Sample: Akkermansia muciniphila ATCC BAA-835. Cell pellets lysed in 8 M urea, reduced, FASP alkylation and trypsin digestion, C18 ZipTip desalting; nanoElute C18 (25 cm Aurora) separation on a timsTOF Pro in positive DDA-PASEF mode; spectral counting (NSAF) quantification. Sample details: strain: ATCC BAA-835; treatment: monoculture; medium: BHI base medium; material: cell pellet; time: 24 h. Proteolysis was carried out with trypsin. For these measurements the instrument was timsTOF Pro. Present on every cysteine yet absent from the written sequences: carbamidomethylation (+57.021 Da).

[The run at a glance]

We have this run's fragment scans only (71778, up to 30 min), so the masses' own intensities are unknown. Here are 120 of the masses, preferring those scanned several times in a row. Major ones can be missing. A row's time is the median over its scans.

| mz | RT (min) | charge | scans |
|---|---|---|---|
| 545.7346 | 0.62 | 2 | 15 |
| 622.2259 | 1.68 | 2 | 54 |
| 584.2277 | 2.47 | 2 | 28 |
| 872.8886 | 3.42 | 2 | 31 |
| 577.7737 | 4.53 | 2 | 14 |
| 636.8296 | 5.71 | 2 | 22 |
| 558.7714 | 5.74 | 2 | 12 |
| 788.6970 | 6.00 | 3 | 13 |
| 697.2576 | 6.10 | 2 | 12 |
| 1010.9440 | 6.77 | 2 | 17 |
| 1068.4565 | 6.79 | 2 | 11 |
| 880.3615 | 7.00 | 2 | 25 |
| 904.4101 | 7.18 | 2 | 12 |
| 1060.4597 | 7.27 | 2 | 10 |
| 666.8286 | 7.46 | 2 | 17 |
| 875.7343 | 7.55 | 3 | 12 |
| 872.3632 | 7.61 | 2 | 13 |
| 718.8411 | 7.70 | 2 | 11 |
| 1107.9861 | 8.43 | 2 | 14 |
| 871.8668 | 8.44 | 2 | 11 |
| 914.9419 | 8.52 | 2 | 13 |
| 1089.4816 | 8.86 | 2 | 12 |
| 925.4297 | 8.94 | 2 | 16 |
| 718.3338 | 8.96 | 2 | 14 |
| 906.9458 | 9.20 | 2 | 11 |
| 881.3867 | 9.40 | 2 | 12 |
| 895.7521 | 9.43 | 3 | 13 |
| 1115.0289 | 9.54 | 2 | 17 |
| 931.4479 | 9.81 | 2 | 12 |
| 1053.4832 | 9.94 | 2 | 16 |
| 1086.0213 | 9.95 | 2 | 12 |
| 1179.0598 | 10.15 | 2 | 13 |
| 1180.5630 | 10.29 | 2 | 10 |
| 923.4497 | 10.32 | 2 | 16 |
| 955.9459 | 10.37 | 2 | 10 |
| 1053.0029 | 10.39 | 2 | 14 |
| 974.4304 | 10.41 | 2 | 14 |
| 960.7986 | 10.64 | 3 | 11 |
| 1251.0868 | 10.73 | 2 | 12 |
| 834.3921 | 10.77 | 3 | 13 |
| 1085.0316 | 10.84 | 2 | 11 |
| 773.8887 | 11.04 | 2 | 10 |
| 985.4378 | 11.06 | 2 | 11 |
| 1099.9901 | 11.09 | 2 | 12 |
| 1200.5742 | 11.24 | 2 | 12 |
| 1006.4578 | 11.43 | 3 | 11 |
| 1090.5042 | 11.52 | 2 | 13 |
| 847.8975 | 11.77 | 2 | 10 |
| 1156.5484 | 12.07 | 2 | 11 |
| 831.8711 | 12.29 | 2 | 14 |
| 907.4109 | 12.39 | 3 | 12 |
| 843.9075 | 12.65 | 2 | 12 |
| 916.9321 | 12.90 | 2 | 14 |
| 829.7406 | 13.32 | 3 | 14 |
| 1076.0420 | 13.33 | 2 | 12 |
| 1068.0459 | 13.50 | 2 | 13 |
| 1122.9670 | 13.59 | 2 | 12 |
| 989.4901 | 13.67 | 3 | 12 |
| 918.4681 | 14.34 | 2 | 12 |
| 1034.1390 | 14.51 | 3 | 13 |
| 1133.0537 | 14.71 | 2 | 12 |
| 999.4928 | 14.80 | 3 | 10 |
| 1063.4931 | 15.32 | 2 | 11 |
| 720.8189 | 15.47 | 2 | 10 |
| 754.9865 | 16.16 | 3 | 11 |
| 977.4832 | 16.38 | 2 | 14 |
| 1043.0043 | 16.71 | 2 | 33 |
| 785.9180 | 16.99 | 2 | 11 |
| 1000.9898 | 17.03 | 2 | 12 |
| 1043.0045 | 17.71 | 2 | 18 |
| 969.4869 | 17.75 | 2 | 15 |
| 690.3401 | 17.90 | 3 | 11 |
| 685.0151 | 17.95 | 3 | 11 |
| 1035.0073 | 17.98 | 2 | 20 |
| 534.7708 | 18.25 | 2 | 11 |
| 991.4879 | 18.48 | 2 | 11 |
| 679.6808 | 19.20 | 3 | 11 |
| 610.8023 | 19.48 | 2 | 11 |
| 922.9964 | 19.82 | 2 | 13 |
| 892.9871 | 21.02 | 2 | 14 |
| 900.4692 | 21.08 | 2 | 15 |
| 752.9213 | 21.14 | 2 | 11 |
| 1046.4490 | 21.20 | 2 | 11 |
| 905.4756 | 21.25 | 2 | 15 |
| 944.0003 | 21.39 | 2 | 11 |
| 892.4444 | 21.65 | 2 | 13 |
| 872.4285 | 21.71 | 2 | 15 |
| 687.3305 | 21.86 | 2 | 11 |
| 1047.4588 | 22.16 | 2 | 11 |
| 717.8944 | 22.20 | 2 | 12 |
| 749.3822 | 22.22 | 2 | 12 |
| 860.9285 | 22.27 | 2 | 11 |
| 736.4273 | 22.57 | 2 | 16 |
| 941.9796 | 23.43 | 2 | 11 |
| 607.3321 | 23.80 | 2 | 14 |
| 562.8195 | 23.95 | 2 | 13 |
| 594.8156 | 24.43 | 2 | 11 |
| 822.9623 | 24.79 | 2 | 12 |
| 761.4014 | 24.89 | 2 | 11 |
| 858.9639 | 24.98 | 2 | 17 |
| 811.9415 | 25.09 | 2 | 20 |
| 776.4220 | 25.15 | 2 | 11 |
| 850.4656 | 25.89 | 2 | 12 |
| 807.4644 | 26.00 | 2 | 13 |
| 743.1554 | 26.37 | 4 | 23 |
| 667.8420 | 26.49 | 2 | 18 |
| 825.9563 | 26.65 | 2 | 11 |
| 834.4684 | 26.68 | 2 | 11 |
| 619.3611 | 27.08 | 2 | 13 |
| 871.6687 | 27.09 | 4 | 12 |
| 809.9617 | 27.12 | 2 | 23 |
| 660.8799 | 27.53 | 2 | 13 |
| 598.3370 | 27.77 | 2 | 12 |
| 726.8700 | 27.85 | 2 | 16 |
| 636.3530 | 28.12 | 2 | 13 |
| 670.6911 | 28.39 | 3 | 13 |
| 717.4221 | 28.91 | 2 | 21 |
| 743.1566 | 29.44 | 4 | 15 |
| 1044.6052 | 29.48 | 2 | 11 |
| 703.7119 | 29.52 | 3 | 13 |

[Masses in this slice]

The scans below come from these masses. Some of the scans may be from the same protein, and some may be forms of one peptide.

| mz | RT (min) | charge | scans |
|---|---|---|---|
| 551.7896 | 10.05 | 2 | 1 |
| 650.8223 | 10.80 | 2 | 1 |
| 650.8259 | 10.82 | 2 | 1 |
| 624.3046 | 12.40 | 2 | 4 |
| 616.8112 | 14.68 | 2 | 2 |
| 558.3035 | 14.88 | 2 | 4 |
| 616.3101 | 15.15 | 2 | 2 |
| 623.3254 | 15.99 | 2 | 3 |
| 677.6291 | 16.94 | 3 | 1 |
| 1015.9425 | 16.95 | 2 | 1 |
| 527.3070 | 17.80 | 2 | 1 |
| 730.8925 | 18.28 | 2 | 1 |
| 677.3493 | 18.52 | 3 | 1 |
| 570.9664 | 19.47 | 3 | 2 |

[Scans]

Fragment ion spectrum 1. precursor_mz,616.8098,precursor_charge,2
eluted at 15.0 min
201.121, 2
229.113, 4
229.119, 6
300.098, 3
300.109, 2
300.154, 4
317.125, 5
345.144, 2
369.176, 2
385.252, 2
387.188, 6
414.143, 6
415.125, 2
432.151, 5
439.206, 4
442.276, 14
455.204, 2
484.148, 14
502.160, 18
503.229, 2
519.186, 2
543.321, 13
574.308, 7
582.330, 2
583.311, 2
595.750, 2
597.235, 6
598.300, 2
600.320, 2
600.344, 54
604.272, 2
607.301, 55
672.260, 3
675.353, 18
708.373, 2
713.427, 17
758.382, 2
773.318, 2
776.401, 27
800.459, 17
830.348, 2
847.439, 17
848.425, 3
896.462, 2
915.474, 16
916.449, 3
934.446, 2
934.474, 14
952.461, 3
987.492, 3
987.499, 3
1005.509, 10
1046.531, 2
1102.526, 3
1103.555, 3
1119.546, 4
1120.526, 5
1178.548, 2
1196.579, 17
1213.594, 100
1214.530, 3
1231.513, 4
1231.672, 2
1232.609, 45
Peptide candidates:
#1 QGMDSLGTGPLR picked at isotope +1 [confident, 99%]
Source protein: DNA polymerase III subunit gamma/tau (dnaX, B2URG8)
Annotation:
201.121, 2 internal SL
229.113, 4 none
229.119, 6 none
300.098, 3 b3-NH3
300.109, 2 none
300.154, 4 none
317.125, 5 b3
345.144, 2 none
369.176, 2 none
385.252, 2 y3
387.188, 6 none
414.143, 6 b4-H2O
415.125, 2 b4-NH3
432.151, 5 b4
439.206, 4 none
442.276, 14 y4
455.204, 2 none
484.148, 14 none
502.160, 18 b5-NH3
503.229, 2 none
519.186, 2 b5
543.321, 13 y5
574.308, 7 none
582.330, 2 y6-H2O
583.311, 2 y6-NH3
595.750, 2 none
597.235, 6 none
598.300, 2 none
600.320, 2 none
600.344, 54 y6
604.272, 2 none
607.301, 55 parent-H2O^2
672.260, 3 b7-NH3
675.353, 18 none
708.373, 2 none
713.427, 17 y7
758.382, 2 none
773.318, 2 b8-NH3
776.401, 27 none
800.459, 17 y8
830.348, 2 b9-NH3
847.439, 17 none
848.425, 3 none
896.462, 2 none
915.474, 16 y9
916.449, 3 none
934.446, 2 none
934.474, 14 none
952.461, 3 none
987.492, 3 none
987.499, 3 none
1005.509, 10 none
1046.531, 2 y10
1102.526, 3 none
1103.555, 3 y11
1119.546, 4 none
1120.526, 5 none
1178.548, 2 none
1196.579, 17 none
1213.594, 100 none
1214.530, 3 none
1231.513, 4 none
1231.672, 2 none
1232.609, 45 none

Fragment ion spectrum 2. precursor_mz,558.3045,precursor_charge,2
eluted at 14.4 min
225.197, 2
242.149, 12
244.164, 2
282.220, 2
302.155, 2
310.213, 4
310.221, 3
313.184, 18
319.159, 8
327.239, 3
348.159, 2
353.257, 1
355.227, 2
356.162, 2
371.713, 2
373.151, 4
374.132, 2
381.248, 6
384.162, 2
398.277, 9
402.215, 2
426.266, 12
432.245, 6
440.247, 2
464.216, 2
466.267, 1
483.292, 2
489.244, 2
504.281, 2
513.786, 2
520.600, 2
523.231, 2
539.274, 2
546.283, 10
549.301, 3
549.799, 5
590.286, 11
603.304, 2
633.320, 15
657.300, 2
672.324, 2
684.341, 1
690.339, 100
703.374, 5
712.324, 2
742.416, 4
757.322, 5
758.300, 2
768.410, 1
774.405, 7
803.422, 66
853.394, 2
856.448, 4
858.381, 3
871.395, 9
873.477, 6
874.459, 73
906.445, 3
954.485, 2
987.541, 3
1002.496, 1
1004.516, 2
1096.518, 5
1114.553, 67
Peptide candidates:
#1 AGIALGSNLGDK [confident, 99%]
Source protein: 2-amino-4-hydroxy-6-hydroxymethyldihydropteridine pyrophosphokinase (Amuc_0256, B2UMF0)
Annotation:
225.197, 2 none
242.149, 12 b3
244.164, 2 none
282.220, 2 none
302.155, 2 none
310.213, 4 none
310.221, 3 none
313.184, 18 b4
319.159, 8 y3
327.239, 3 none
348.159, 2 none
353.257, 1 none
355.227, 2 none
356.162, 2 none
371.713, 2 none
373.151, 4 none
374.132, 2 none
381.248, 6 none
384.162, 2 none
398.277, 9 a5
402.215, 2 y8^2
426.266, 12 b5
432.245, 6 y4
440.247, 2 none
464.216, 2 none
466.267, 1 none
483.292, 2 b6
489.244, 2 none
504.281, 2 none
513.786, 2 y11-H2O^2
520.600, 2 none
523.231, 2 none
539.274, 2 none
546.283, 10 y5
549.301, 3 parent-H2O^2
549.799, 5 parent-NH3^2
590.286, 11 none
603.304, 2 none
633.320, 15 y6
657.300, 2 none
672.324, 2 y7-H2O
684.341, 1 none
690.339, 100 y7
703.374, 5 none
712.324, 2 none
742.416, 4 none
757.322, 5 none
758.300, 2 none
768.410, 1 none
774.405, 7 none
803.422, 66 y8
853.394, 2 none
856.448, 4 y9-H2O
858.381, 3 none
871.395, 9 none
873.477, 6 none
874.459, 73 y9
906.445, 3 none
954.485, 2 none
987.541, 3 y10
1002.496, 1 none
1004.516, 2 none
1096.518, 5 none
1114.553, 67 none

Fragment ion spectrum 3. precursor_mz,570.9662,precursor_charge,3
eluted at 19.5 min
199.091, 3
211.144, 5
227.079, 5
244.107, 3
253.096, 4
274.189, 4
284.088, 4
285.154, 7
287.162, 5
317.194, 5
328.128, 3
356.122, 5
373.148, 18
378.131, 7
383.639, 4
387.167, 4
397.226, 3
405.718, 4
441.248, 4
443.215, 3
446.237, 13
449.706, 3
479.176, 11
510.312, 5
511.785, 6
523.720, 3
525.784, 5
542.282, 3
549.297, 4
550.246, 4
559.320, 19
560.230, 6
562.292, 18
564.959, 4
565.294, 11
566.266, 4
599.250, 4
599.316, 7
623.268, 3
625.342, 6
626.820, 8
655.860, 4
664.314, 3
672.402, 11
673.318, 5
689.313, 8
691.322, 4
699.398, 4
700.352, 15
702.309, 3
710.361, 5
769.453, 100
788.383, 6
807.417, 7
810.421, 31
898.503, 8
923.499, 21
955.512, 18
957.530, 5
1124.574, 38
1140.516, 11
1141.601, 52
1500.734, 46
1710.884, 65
Peptide candidates:
#1 PLTFDDVLGQDHVVR [confident, 99%]
Source protein: DNA polymerase III subunit gamma/tau (dnaX, B2URG8)
Annotation:
199.091, 3 none
211.144, 5 b2
227.079, 5 none
244.107, 3 none
253.096, 4 none
274.189, 4 y2
284.088, 4 none
285.154, 7 none
287.162, 5 none
317.194, 5 none
328.128, 3 none
356.122, 5 none
373.148, 18 none
378.131, 7 internal FDD
383.639, 4 none
387.167, 4 none
397.226, 3 none
405.718, 4 y7^2
441.248, 4 b4-H2O
443.215, 3 internal DDVL
446.237, 13 none
449.706, 3 none
479.176, 11 internal TFDD
510.312, 5 y4
511.785, 6 y9^2
523.720, 3 none
525.784, 5 none
542.282, 3 none
549.297, 4 none
550.246, 4 none
559.320, 19 none
560.230, 6 none
562.292, 18 none
564.959, 4 parent-H2O^3
565.294, 11 parent-NH3^3
566.266, 4 none
599.250, 4 none
599.316, 7 none
623.268, 3 none
625.342, 6 y5
626.820, 8 y11^2
655.860, 4 none
664.314, 3 none
672.402, 11 none
673.318, 5 none
689.313, 8 b6
691.322, 4 none
699.398, 4 none
700.352, 15 y12^2
702.309, 3 none
710.361, 5 b13-H2O^2
769.453, 100 none
788.383, 6 b7
807.417, 7 y14^2
810.421, 31 y7
898.503, 8 none
923.499, 21 y8
955.512, 18 none
957.530, 5 none
1124.574, 38 none
1140.516, 11 none
1141.601, 52 none
1500.734, 46 y13
1710.884, 65 parent

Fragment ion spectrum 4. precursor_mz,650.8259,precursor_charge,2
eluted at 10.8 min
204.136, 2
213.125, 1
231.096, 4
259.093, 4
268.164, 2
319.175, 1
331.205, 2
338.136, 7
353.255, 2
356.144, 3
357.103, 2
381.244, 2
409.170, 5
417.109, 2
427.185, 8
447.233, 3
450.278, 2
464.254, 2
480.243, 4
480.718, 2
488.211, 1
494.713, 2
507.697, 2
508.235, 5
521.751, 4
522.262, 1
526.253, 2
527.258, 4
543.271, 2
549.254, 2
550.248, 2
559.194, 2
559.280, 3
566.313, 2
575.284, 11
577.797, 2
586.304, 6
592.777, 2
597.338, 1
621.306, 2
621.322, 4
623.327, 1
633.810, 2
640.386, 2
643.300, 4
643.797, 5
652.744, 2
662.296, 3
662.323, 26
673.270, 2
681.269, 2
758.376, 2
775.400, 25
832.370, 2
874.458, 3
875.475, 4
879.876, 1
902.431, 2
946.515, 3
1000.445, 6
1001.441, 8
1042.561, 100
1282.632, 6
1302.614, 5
Peptide candidates:
#1 EEPAVLSQQSGR [confident, 99%]
Source protein: DNA polymerase III subunit gamma/tau (dnaX, B2URG8)
Annotation:
204.136, 2 none
213.125, 1 none
231.096, 4 a2
259.093, 4 b2
268.164, 2 internal PAV
319.175, 1 y3
331.205, 2 none
338.136, 7 b3-H2O
353.255, 2 none
356.144, 3 b3
357.103, 2 none
381.244, 2 none
409.170, 5 b4-H2O
417.109, 2 none
427.185, 8 b4
447.233, 3 y4
450.278, 2 none
464.254, 2 y9-H2O^2
480.243, 4 none
480.718, 2 none
488.211, 1 none
494.713, 2 none
507.697, 2 none
508.235, 5 b5-H2O
521.751, 4 none
522.262, 1 none
526.253, 2 b5
527.258, 4 none
543.271, 2 none
549.254, 2 none
550.248, 2 none
559.194, 2 none
559.280, 3 none
566.313, 2 none
575.284, 11 y5
577.797, 2 y11-NH3^2
586.304, 6 y11^2
592.777, 2 none
597.338, 1 none
621.306, 2 none
621.322, 4 b6-H2O
623.327, 1 none
633.810, 2 none
640.386, 2 none
643.300, 4 none
643.797, 5 none
652.744, 2 none
662.296, 3 none
662.323, 26 y6
673.270, 2 none
681.269, 2 none
758.376, 2 y7-NH3
775.400, 25 y7
832.370, 2 none
874.458, 3 y8
875.475, 4 none
879.876, 1 none
902.431, 2 none
946.515, 3 none
1000.445, 6 none
1001.441, 8 none
1042.561, 100 y10
1282.632, 6 none
1302.614, 5 none

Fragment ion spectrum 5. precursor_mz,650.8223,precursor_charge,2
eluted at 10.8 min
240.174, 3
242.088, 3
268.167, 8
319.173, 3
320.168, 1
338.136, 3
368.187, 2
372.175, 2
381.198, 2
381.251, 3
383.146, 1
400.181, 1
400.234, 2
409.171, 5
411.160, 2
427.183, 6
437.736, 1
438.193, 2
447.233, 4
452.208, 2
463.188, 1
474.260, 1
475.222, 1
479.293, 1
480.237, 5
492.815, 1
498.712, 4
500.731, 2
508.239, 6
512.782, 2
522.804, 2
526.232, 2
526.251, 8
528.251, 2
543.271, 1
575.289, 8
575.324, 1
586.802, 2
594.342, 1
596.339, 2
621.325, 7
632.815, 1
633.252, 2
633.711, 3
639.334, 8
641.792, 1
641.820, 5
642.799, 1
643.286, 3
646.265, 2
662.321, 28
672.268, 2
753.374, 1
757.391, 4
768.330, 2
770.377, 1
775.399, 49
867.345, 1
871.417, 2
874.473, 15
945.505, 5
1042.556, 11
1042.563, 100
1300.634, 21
Same precursor as scan 4 and at about the same time. The peaks in common include scan 4's b5, y3, y4, y5, y6, y7, y8 and y10.
Peptide candidates:
#1 EEPAVLSQQSGR [fairly confident, 90%]
Source protein: DNA polymerase III subunit gamma/tau (dnaX, B2URG8)
Annotation:
240.174, 3 none
242.088, 3 none
268.167, 8 internal PAV
319.173, 3 y3
320.168, 1 none
338.136, 3 b3-H2O
368.187, 2 none
372.175, 2 none
381.198, 2 none
381.251, 3 internal PAVL
383.146, 1 none
400.181, 1 none
400.234, 2 none
409.171, 5 b4-H2O
411.160, 2 none
427.183, 6 b4
437.736, 1 y8^2
438.193, 2 none
447.233, 4 y4
452.208, 2 none
463.188, 1 none
474.260, 1 none
475.222, 1 none
479.293, 1 none
480.237, 5 none
492.815, 1 none
498.712, 4 none
500.731, 2 none
508.239, 6 b5-H2O
512.782, 2 y10-H2O^2
522.804, 2 none
526.232, 2 none
526.251, 8 b5
528.251, 2 none
543.271, 1 none
575.289, 8 y5
575.324, 1 none
586.802, 2 none
594.342, 1 none
596.339, 2 internal PAVLSQ
621.325, 7 b6-H2O
632.815, 1 none
633.252, 2 none
633.711, 3 none
639.334, 8 b6
641.792, 1 none
641.820, 5 parent-H2O^2
642.799, 1 none
643.286, 3 none
646.265, 2 none
662.321, 28 y6
672.268, 2 none
753.374, 1 none
757.391, 4 y7-H2O
768.330, 2 none
770.377, 1 none
775.399, 49 y7
867.345, 1 none
871.417, 2 none
874.473, 15 y8
945.505, 5 y9
1042.556, 11 none
1042.563, 100 y10
1300.634, 21 none

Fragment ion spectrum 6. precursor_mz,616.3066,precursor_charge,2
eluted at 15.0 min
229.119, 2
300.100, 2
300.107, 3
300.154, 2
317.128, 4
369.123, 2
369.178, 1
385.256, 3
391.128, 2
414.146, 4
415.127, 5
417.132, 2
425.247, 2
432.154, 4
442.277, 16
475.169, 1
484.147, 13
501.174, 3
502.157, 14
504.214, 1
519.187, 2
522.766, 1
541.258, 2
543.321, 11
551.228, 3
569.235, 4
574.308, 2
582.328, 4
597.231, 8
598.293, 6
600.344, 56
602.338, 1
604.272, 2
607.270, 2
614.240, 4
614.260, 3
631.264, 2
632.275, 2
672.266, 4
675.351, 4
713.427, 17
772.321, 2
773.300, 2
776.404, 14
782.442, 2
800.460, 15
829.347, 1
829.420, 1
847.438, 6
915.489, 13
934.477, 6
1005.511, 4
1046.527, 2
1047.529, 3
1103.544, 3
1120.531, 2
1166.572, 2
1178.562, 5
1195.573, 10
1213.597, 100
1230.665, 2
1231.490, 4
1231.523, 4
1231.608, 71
Peptide candidates:
#1 QGMDSLGTGPLR [confident, 99%]
Source protein: DNA polymerase III subunit gamma/tau (dnaX, B2URG8)
Annotation:
229.119, 2 none
300.100, 2 b3-NH3
300.107, 3 none
300.154, 2 none
317.128, 4 b3
369.123, 2 none
369.178, 1 none
385.256, 3 y3
391.128, 2 internal GMDS
414.146, 4 b4-H2O
415.127, 5 b4-NH3
417.132, 2 none
425.247, 2 y4-NH3
432.154, 4 b4
442.277, 16 y4
475.169, 1 none
484.147, 13 none
501.174, 3 b5-H2O
502.157, 14 b5-NH3
504.214, 1 none
519.187, 2 b5
522.766, 1 none
541.258, 2 none
543.321, 11 y5
551.228, 3 none
569.235, 4 none
574.308, 2 none
582.328, 4 y6-H2O
597.231, 8 none
598.293, 6 none
600.344, 56 y6
602.338, 1 none
604.272, 2 a6
607.270, 2 none
614.240, 4 none
614.260, 3 b6-H2O
631.264, 2 none
632.275, 2 b6
672.266, 4 b7-NH3
675.351, 4 none
713.427, 17 y7
772.321, 2 b8-H2O
773.300, 2 none
776.404, 14 none
782.442, 2 y8-H2O
800.460, 15 y8
829.347, 1 b9-H2O
829.420, 1 none
847.438, 6 none
915.489, 13 y9
934.477, 6 none
1005.511, 4 none
1046.527, 2 y10
1047.529, 3 none
1103.544, 3 y11
1120.531, 2 none
1166.572, 2 none
1178.562, 5 none
1195.573, 10 none
1213.597, 100 none
1230.665, 2 none
1231.490, 4 none
1231.523, 4 none
1231.608, 71 parent

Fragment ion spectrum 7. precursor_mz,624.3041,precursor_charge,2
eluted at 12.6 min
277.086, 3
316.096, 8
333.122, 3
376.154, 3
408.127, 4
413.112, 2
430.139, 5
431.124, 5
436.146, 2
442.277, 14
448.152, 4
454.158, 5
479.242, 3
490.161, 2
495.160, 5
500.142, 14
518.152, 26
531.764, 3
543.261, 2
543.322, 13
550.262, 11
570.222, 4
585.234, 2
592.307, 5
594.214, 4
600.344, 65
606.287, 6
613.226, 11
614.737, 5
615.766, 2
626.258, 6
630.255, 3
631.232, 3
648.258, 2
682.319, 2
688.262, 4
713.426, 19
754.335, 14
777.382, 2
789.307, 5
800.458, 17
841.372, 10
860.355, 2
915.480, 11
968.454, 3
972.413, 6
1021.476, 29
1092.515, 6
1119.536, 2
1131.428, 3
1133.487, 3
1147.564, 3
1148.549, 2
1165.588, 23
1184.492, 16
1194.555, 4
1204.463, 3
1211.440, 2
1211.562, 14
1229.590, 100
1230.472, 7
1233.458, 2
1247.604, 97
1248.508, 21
Compared with scan 6, the neutral mass is about 15.99 Da heavier. Shared peaks include scan 6's y4, y5, y6, y7, y8 and y9. Shifted by that mass: scan 6's b3 to 333.12, b4 to 448.15, b6 to 648.26, y11 to 1119.54.
Peptide candidates:
#1 QGM[Oxidation]DSLGTGPLR [confident, 99%]
Source protein: DNA polymerase III subunit gamma/tau (dnaX, B2URG8)
Annotation:
277.086, 3 none
316.096, 8 b3-NH3
333.122, 3 b3
376.154, 3 none
408.127, 4 none
413.112, 2 none
430.139, 5 b4-H2O
431.124, 5 b4-NH3
436.146, 2 none
442.277, 14 y4
448.152, 4 b4
454.158, 5 none
479.242, 3 none
490.161, 2 none
495.160, 5 none
500.142, 14 none
518.152, 26 b5-NH3
531.764, 3 y10^2
543.261, 2 none
543.322, 13 y5
550.262, 11 none
570.222, 4 none
585.234, 2 none
592.307, 5 parent-CH4SO^2
594.214, 4 none
600.344, 65 y6
606.287, 6 none
613.226, 11 none
614.737, 5 none
615.766, 2 none
626.258, 6 none
630.255, 3 b6-H2O
631.232, 3 b6-NH3
648.258, 2 b6
682.319, 2 none
688.262, 4 b7-NH3
713.426, 19 y7
754.335, 14 none
777.382, 2 none
789.307, 5 b8-NH3
800.458, 17 y8
841.372, 10 none
860.355, 2 none
915.480, 11 y9
968.454, 3 none
972.413, 6 none
1021.476, 29 none
1092.515, 6 none
1119.536, 2 y11
1131.428, 3 none
1133.487, 3 none
1147.564, 3 none
1148.549, 2 none
1165.588, 23 none
1184.492, 16 none
1194.555, 4 none
1204.463, 3 none
1211.440, 2 none
1211.562, 14 none
1229.590, 100 none
1230.472, 7 none
1233.458, 2 none
1247.604, 97 parent
1248.508, 21 none

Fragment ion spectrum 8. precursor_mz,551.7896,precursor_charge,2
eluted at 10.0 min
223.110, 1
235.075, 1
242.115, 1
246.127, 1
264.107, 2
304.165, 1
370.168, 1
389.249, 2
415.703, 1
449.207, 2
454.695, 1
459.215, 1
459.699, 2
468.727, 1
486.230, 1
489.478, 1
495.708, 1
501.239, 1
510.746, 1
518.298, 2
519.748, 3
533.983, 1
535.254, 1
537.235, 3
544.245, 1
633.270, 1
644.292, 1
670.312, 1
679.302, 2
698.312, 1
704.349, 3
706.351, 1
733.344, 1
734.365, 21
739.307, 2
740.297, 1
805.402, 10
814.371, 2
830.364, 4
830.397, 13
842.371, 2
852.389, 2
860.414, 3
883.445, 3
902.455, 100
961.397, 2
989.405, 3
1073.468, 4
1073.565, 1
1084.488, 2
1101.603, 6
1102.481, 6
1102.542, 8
Peptide candidates:
#1 TVPASEEITR [confident, 99%]
Source protein: DNA polymerase III subunit gamma/tau (dnaX, B2URG8)
Annotation:
223.110, 1 none
235.075, 1 none
242.115, 1 none
246.127, 1 none
264.107, 2 none
304.165, 1 none
370.168, 1 none
389.249, 2 y3
415.703, 1 none
449.207, 2 none
454.695, 1 none
459.215, 1 none
459.699, 2 none
468.727, 1 none
486.230, 1 none
489.478, 1 none
495.708, 1 none
501.239, 1 none
510.746, 1 none
518.298, 2 none
519.748, 3 none
533.983, 1 none
535.254, 1 none
537.235, 3 none
544.245, 1 none
633.270, 1 none
644.292, 1 none
670.312, 1 none
679.302, 2 none
698.312, 1 none
704.349, 3 none
706.351, 1 none
733.344, 1 none
734.365, 21 y6
739.307, 2 none
740.297, 1 none
805.402, 10 y7
814.371, 2 none
830.364, 4 none
830.397, 13 none
842.371, 2 none
852.389, 2 none
860.414, 3 none
883.445, 3 none
902.455, 100 y8
961.397, 2 none
989.405, 3 none
1073.468, 4 none
1073.565, 1 none
1084.488, 2 none
1101.603, 6 none
1102.481, 6 none
1102.542, 8 none

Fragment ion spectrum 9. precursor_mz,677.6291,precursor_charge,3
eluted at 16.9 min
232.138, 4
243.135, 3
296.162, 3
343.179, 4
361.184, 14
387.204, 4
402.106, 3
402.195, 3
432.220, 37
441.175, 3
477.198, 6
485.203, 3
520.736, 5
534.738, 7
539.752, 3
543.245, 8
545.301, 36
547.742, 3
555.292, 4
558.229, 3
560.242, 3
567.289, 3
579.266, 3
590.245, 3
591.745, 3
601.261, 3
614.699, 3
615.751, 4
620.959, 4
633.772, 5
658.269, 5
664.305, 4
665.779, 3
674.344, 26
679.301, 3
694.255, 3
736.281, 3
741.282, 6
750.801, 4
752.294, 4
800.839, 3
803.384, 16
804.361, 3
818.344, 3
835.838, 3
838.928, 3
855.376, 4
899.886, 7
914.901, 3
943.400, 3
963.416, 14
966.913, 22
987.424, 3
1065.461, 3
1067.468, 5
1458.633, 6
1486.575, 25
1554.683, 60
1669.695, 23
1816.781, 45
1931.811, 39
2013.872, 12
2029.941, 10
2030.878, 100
Peptide candidates:
#1 VDFDPHEDICEEIAEGR [confident, 99%]
Source protein: DNA polymerase III subunit gamma/tau (dnaX, B2URG8)
Annotation:
232.138, 4 y2
243.135, 3 internal EI
296.162, 3 none
343.179, 4 y3-H2O
361.184, 14 y3
387.204, 4 none
402.106, 3 none
402.195, 3 y7^2
432.220, 37 y4
441.175, 3 none
477.198, 6 b4
485.203, 3 none
520.736, 5 none
534.738, 7 b9^2
539.752, 3 none
543.245, 8 none
545.301, 36 y5
547.742, 3 none
555.292, 4 none
558.229, 3 none
560.242, 3 none
567.289, 3 none
579.266, 3 none
590.245, 3 none
591.745, 3 none
601.261, 3 none
614.699, 3 none
615.751, 4 none
620.959, 4 none
633.772, 5 none
658.269, 5 none
664.305, 4 none
665.779, 3 none
674.344, 26 y6
679.301, 3 none
694.255, 3 none
736.281, 3 none
741.282, 6 none
750.801, 4 none
752.294, 4 none
800.839, 3 none
803.384, 16 y7
804.361, 3 none
818.344, 3 none
835.838, 3 b14^2
838.928, 3 none
855.376, 4 none
899.886, 7 y15-H2O^2
914.901, 3 none
943.400, 3 none
963.416, 14 y8
966.913, 22 none
987.424, 3 none
1065.461, 3 none
1067.468, 5 none
1458.633, 6 none
1486.575, 25 b12
1554.683, 60 y13
1669.695, 23 y14
1816.781, 45 y15
1931.811, 39 y16
2013.872, 12 none
2029.941, 10 none
2030.878, 100 parent

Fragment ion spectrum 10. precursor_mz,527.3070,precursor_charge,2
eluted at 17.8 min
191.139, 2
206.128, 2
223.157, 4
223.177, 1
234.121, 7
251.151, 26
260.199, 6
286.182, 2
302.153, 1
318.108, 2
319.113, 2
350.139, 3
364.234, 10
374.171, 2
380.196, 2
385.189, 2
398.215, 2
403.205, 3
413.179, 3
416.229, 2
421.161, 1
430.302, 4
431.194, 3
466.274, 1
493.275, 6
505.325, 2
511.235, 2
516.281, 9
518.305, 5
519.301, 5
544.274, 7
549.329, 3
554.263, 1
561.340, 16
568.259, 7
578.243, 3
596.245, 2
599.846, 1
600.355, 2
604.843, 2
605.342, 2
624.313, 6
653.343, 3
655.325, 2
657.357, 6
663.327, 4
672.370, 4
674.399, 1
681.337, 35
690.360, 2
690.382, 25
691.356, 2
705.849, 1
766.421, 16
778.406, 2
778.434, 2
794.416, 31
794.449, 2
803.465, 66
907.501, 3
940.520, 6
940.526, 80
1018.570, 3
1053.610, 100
Peptide candidates:
#1 LHLEMGLIK [confident, 99%]
Source protein: DNA polymerase III subunit gamma/tau (dnaX, B2URG8)
Annotation:
191.139, 2 none
206.128, 2 none
223.157, 4 a2
223.177, 1 none
234.121, 7 none
251.151, 26 b2
260.199, 6 y2
286.182, 2 none
302.153, 1 internal MGL
318.108, 2 none
319.113, 2 none
350.139, 3 none
364.234, 10 b3
374.171, 2 internal LEM
380.196, 2 none
385.189, 2 none
398.215, 2 none
403.205, 3 none
413.179, 3 none
416.229, 2 none
421.161, 1 none
430.302, 4 y4
431.194, 3 internal LEMG
466.274, 1 none
493.275, 6 b4
505.325, 2 none
511.235, 2 internal HLEM
516.281, 9 none
518.305, 5 parent-H2O^2
519.301, 5 none
544.274, 7 none
549.329, 3 none
554.263, 1 none
561.340, 16 y5
568.259, 7 none
578.243, 3 none
596.245, 2 none
599.846, 1 none
600.355, 2 none
604.843, 2 none
605.342, 2 none
624.313, 6 b5
653.343, 3 a6
655.325, 2 none
657.357, 6 none
663.327, 4 b6-H2O
672.370, 4 y6-H2O
674.399, 1 none
681.337, 35 b6
690.360, 2 none
690.382, 25 y6
691.356, 2 none
705.849, 1 none
766.421, 16 a7
778.406, 2 none
778.434, 2 none
794.416, 31 b7
794.449, 2 none
803.465, 66 y7
907.501, 3 b8
940.520, 6 none
940.526, 80 y8
1018.570, 3 none
1053.610, 100 parent

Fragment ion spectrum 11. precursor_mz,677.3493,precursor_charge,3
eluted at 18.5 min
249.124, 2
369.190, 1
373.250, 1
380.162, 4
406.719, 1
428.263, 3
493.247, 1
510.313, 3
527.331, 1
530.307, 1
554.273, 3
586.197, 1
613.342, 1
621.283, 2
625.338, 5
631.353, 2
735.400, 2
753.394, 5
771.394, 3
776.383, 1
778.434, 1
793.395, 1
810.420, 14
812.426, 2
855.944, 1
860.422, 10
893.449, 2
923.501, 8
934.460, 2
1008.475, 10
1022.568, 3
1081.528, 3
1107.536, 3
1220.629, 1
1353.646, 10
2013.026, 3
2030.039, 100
Compared with scan 3, the neutral mass is about 319.15 Da heavier. Recurring here: that scan's y4, y5, y7 and y8. Shifted by that mass: that scan's b6 to 1008.48 (b8 here), b7 to 1107.54 (b9 here).
Peptide candidates:
#1 YRPLTFDDVLGQDHVVR [confident, 99%]
Source protein: DNA polymerase III subunit gamma/tau (dnaX, B2URG8)
Annotation:
249.124, 2 none
369.190, 1 none
373.250, 1 y3
380.162, 4 none
406.719, 1 none
428.263, 3 none
493.247, 1 none
510.313, 3 y4
527.331, 1 none
530.307, 1 b4
554.273, 3 b9^2
586.197, 1 none
613.342, 1 b5-H2O
621.283, 2 none
625.338, 5 y5
631.353, 2 b5
735.400, 2 none
753.394, 5 y6
771.394, 3 none
776.383, 1 none
778.434, 1 none
793.395, 1 y7-NH3
810.420, 14 y7
812.426, 2 none
855.944, 1 y15^2
860.422, 10 none
893.449, 2 b7
923.501, 8 y8
934.460, 2 none
1008.475, 10 b8
1022.568, 3 y9
1081.528, 3 none
1107.536, 3 b9
1220.629, 1 b10
1353.646, 10 none
2013.026, 3 none
2030.039, 100 parent
Likely also present: LCFYDEVGVPR (2+, m/z 677.83): y4 428.26, y5 527.33, y7 771.39, y8 934.46, y9 1081.53

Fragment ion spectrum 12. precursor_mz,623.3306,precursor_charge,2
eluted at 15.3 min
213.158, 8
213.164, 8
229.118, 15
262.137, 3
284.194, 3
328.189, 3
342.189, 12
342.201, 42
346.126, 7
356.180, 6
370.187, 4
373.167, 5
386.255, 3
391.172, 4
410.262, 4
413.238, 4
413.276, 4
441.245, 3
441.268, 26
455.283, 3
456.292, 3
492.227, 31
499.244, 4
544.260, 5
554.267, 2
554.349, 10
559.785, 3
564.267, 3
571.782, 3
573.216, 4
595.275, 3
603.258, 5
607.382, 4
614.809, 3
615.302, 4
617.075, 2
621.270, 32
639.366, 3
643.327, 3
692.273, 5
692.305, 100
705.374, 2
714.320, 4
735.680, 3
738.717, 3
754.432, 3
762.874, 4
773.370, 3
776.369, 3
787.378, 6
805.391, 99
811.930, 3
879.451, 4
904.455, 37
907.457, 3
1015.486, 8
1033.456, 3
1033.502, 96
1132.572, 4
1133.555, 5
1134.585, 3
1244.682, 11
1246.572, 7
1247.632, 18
Peptide candidates:
#1 LVEVLAETEDK [confident, 99%]
Source protein: DNA polymerase III subunit gamma/tau (dnaX, B2URG8)
Annotation:
213.158, 8 b2
213.164, 8 none
229.118, 15 internal VE
262.137, 3 y2
284.194, 3 internal VLA
328.189, 3 none
342.189, 12 none
342.201, 42 b3
346.126, 7 none
356.180, 6 none
370.187, 4 none
373.167, 5 y3-H2O
386.255, 3 none
391.172, 4 none
410.262, 4 none
413.238, 4 internal EVLA
413.276, 4 a4
441.245, 3 none
441.268, 26 b4
455.283, 3 none
456.292, 3 none
492.227, 31 y4
499.244, 4 none
544.260, 5 none
554.267, 2 none
554.349, 10 b5
559.785, 3 none
564.267, 3 none
571.782, 3 none
573.216, 4 none
595.275, 3 none
603.258, 5 y5-H2O
607.382, 4 b6-H2O
614.809, 3 parent-NH3^2
615.302, 4 none
617.075, 2 none
621.270, 32 y5
639.366, 3 none
643.327, 3 none
692.273, 5 none
692.305, 100 y6
705.374, 2 none
714.320, 4 none
735.680, 3 none
738.717, 3 none
754.432, 3 b7
762.874, 4 none
773.370, 3 none
776.369, 3 none
787.378, 6 y7-H2O
805.391, 99 y7
811.930, 3 none
879.451, 4 none
904.455, 37 y8
907.457, 3 none
1015.486, 8 y9-H2O
1033.456, 3 none
1033.502, 96 y9
1132.572, 4 y10
1133.555, 5 none
1134.585, 3 none
1244.682, 11 none
1246.572, 7 none
1247.632, 18 none

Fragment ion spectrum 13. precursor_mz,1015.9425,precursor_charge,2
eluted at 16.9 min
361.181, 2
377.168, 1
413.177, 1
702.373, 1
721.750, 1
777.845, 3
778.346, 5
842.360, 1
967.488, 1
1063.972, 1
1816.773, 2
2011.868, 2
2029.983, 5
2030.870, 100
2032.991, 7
Peptide candidates:
#1 VDFDPHEDICEEIAEGR [tentative, 60%]
#2 another sequence or form [tentative, 40%]
Source protein: DNA polymerase III subunit gamma/tau (dnaX, B2URG8), if the peptide is right
Annotation:
361.181, 2 y3
377.168, 1 none
413.177, 1 none
702.373, 1 none
721.750, 1 none
777.845, 3 y13^2
778.346, 5 y13^2 M+1
842.360, 1 none
967.488, 1 none
1063.972, 1 none
1816.773, 2 y15
2011.868, 2 none
2029.983, 5 none
2030.870, 100 parent
2032.991, 7 none

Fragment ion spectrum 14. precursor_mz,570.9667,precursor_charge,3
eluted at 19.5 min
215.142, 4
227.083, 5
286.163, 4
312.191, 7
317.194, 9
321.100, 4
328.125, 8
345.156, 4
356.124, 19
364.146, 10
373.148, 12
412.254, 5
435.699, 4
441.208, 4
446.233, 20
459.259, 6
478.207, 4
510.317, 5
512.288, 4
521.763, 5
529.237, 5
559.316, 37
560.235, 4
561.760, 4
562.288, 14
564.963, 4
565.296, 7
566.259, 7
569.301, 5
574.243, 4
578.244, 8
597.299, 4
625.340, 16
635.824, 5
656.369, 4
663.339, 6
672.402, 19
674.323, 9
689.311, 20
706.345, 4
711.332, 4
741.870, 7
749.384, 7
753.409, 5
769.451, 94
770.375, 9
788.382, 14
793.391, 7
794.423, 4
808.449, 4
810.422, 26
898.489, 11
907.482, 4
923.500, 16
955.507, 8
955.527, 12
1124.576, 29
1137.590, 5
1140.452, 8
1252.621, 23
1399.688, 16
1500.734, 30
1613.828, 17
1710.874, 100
Same precursor as scan 3 and at about the same time. The peaks in common include scan 3's b6, b7, y4, y5, y7, y8 and y13.
Peptide candidates:
#1 PLTFDDVLGQDHVVR [confident, 99%]
Source protein: DNA polymerase III subunit gamma/tau (dnaX, B2URG8)
Annotation:
215.142, 4 none
227.083, 5 none
286.163, 4 none
312.191, 7 b3
317.194, 9 none
321.100, 4 none
328.125, 8 none
345.156, 4 none
356.124, 19 none
364.146, 10 none
373.148, 12 none
412.254, 5 none
435.699, 4 none
441.208, 4 none
446.233, 20 none
459.259, 6 b4
478.207, 4 none
510.317, 5 y4
512.288, 4 none
521.763, 5 none
529.237, 5 none
559.316, 37 none
560.235, 4 none
561.760, 4 none
562.288, 14 none
564.963, 4 parent-H2O^3
565.296, 7 parent-NH3^3
566.259, 7 none
569.301, 5 y10^2
574.243, 4 none
578.244, 8 none
597.299, 4 none
625.340, 16 y5
635.824, 5 none
656.369, 4 none
663.339, 6 none
672.402, 19 none
674.323, 9 none
689.311, 20 b6
706.345, 4 none
711.332, 4 none
741.870, 7 y13-H2O^2
749.384, 7 none
753.409, 5 y6
769.451, 94 none
770.375, 9 b7-H2O
788.382, 14 b7
793.391, 7 y7-NH3
794.423, 4 none
808.449, 4 none
810.422, 26 y7
898.489, 11 none
907.482, 4 none
923.500, 16 y8
955.507, 8 none
955.527, 12 none
1124.576, 29 none
1137.590, 5 y10
1140.452, 8 none
1252.621, 23 y11
1399.688, 16 y12
1500.734, 30 y13
1613.828, 17 y14
1710.874, 100 parent

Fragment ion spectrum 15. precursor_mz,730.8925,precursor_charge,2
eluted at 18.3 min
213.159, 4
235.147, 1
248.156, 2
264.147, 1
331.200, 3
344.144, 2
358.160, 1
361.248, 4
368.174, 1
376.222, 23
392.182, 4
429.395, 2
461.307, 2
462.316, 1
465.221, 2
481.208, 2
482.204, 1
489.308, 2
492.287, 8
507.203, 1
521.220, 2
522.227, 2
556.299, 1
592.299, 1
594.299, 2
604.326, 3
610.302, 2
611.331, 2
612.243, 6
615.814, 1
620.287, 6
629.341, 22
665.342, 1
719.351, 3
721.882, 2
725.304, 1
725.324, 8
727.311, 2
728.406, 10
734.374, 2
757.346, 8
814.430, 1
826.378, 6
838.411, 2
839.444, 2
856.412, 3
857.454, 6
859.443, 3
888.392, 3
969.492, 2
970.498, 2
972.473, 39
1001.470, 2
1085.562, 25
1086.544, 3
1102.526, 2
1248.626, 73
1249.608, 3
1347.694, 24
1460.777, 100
Peptide candidates:
#1 IVYIDEVHMLTK [confident, 99%]
Source protein: DNA polymerase III subunit gamma/tau (dnaX, B2URG8)
Annotation:
213.159, 4 b2
235.147, 1 none
248.156, 2 y2
264.147, 1 none
331.200, 3 none
344.144, 2 internal DEV
358.160, 1 internal IDE
361.248, 4 y3
368.174, 1 internal VHM
376.222, 23 b3
392.182, 4 internal YID
429.395, 2 none
461.307, 2 a4
462.316, 1 none
465.221, 2 none
481.208, 2 none
482.204, 1 none
489.308, 2 b4
492.287, 8 y4
507.203, 1 none
521.220, 2 internal YIDE
522.227, 2 none
556.299, 1 none
592.299, 1 none
594.299, 2 none
604.326, 3 b5
610.302, 2 none
611.331, 2 y5-H2O
612.243, 6 none
615.814, 1 y10-H2O^2
620.287, 6 none
629.341, 22 y5
665.342, 1 y11-H2O^2
719.351, 3 none
721.882, 2 parent-H2O^2
725.304, 1 none
725.324, 8 none
727.311, 2 none
728.406, 10 y6
734.374, 2 none
757.346, 8 none
814.430, 1 b7-H2O
826.378, 6 none
838.411, 2 none
839.444, 2 y7-H2O
856.412, 3 none
857.454, 6 y7
859.443, 3 none
888.392, 3 none
969.492, 2 b8
970.498, 2 b8 M+1
972.473, 39 y8
1001.470, 2 none
1085.562, 25 y9
1086.544, 3 none
1102.526, 2 none
1248.626, 73 y10
1249.608, 3 none
1347.694, 24 y11
1460.777, 100 parent

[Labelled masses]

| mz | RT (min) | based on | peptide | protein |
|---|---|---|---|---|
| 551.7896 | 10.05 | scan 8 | TVPASEEITR | dnaX |
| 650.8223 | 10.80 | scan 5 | EEPAVLSQQSGR | dnaX |
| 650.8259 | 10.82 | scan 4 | EEPAVLSQQSGR | dnaX |
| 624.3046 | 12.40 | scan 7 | QGM[Oxidation]DSLGTGPLR | dnaX |
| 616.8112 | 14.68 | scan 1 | QGMDSLGTGPLR picked at isotope +1 | dnaX |
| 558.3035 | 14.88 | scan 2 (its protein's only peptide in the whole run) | AGIALGSNLGDK | 2-amino-4-hydroxy-6-hydroxymethyldihydropteridine pyrophosphokinase (B2UMF0) (rests on one peptide) |
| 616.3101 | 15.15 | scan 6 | QGMDSLGTGPLR | dnaX |
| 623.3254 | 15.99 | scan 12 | LVEVLAETEDK | dnaX |
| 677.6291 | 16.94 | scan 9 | VDFDPHEDICEEIAEGR | dnaX |
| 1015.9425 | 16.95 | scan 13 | VDFDPHEDICEEIAEGR (uncertain) | dnaX, if the peptide is right |
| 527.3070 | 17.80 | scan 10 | LHLEMGLIK | dnaX |
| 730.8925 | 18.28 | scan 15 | IVYIDEVHMLTK | dnaX |
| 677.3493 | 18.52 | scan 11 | YRPLTFDDVLGQDHVVR | dnaX |
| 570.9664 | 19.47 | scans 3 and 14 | PLTFDDVLGQDHVVR | dnaX |

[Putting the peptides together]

- Scans 1, 3, 4, 5, 6, 7, 8, 9, 10, 11, 12, 14 and 15: 9 peptides of DNA polymerase III subunit gamma/tau (dnaX, B2URG8). These scans cover residues 10-26, 70-86, 122-133, 329-339, 348-356, 500-509, 567-578 and 626-637 of its 732 residues. Scan 13 may belong here too.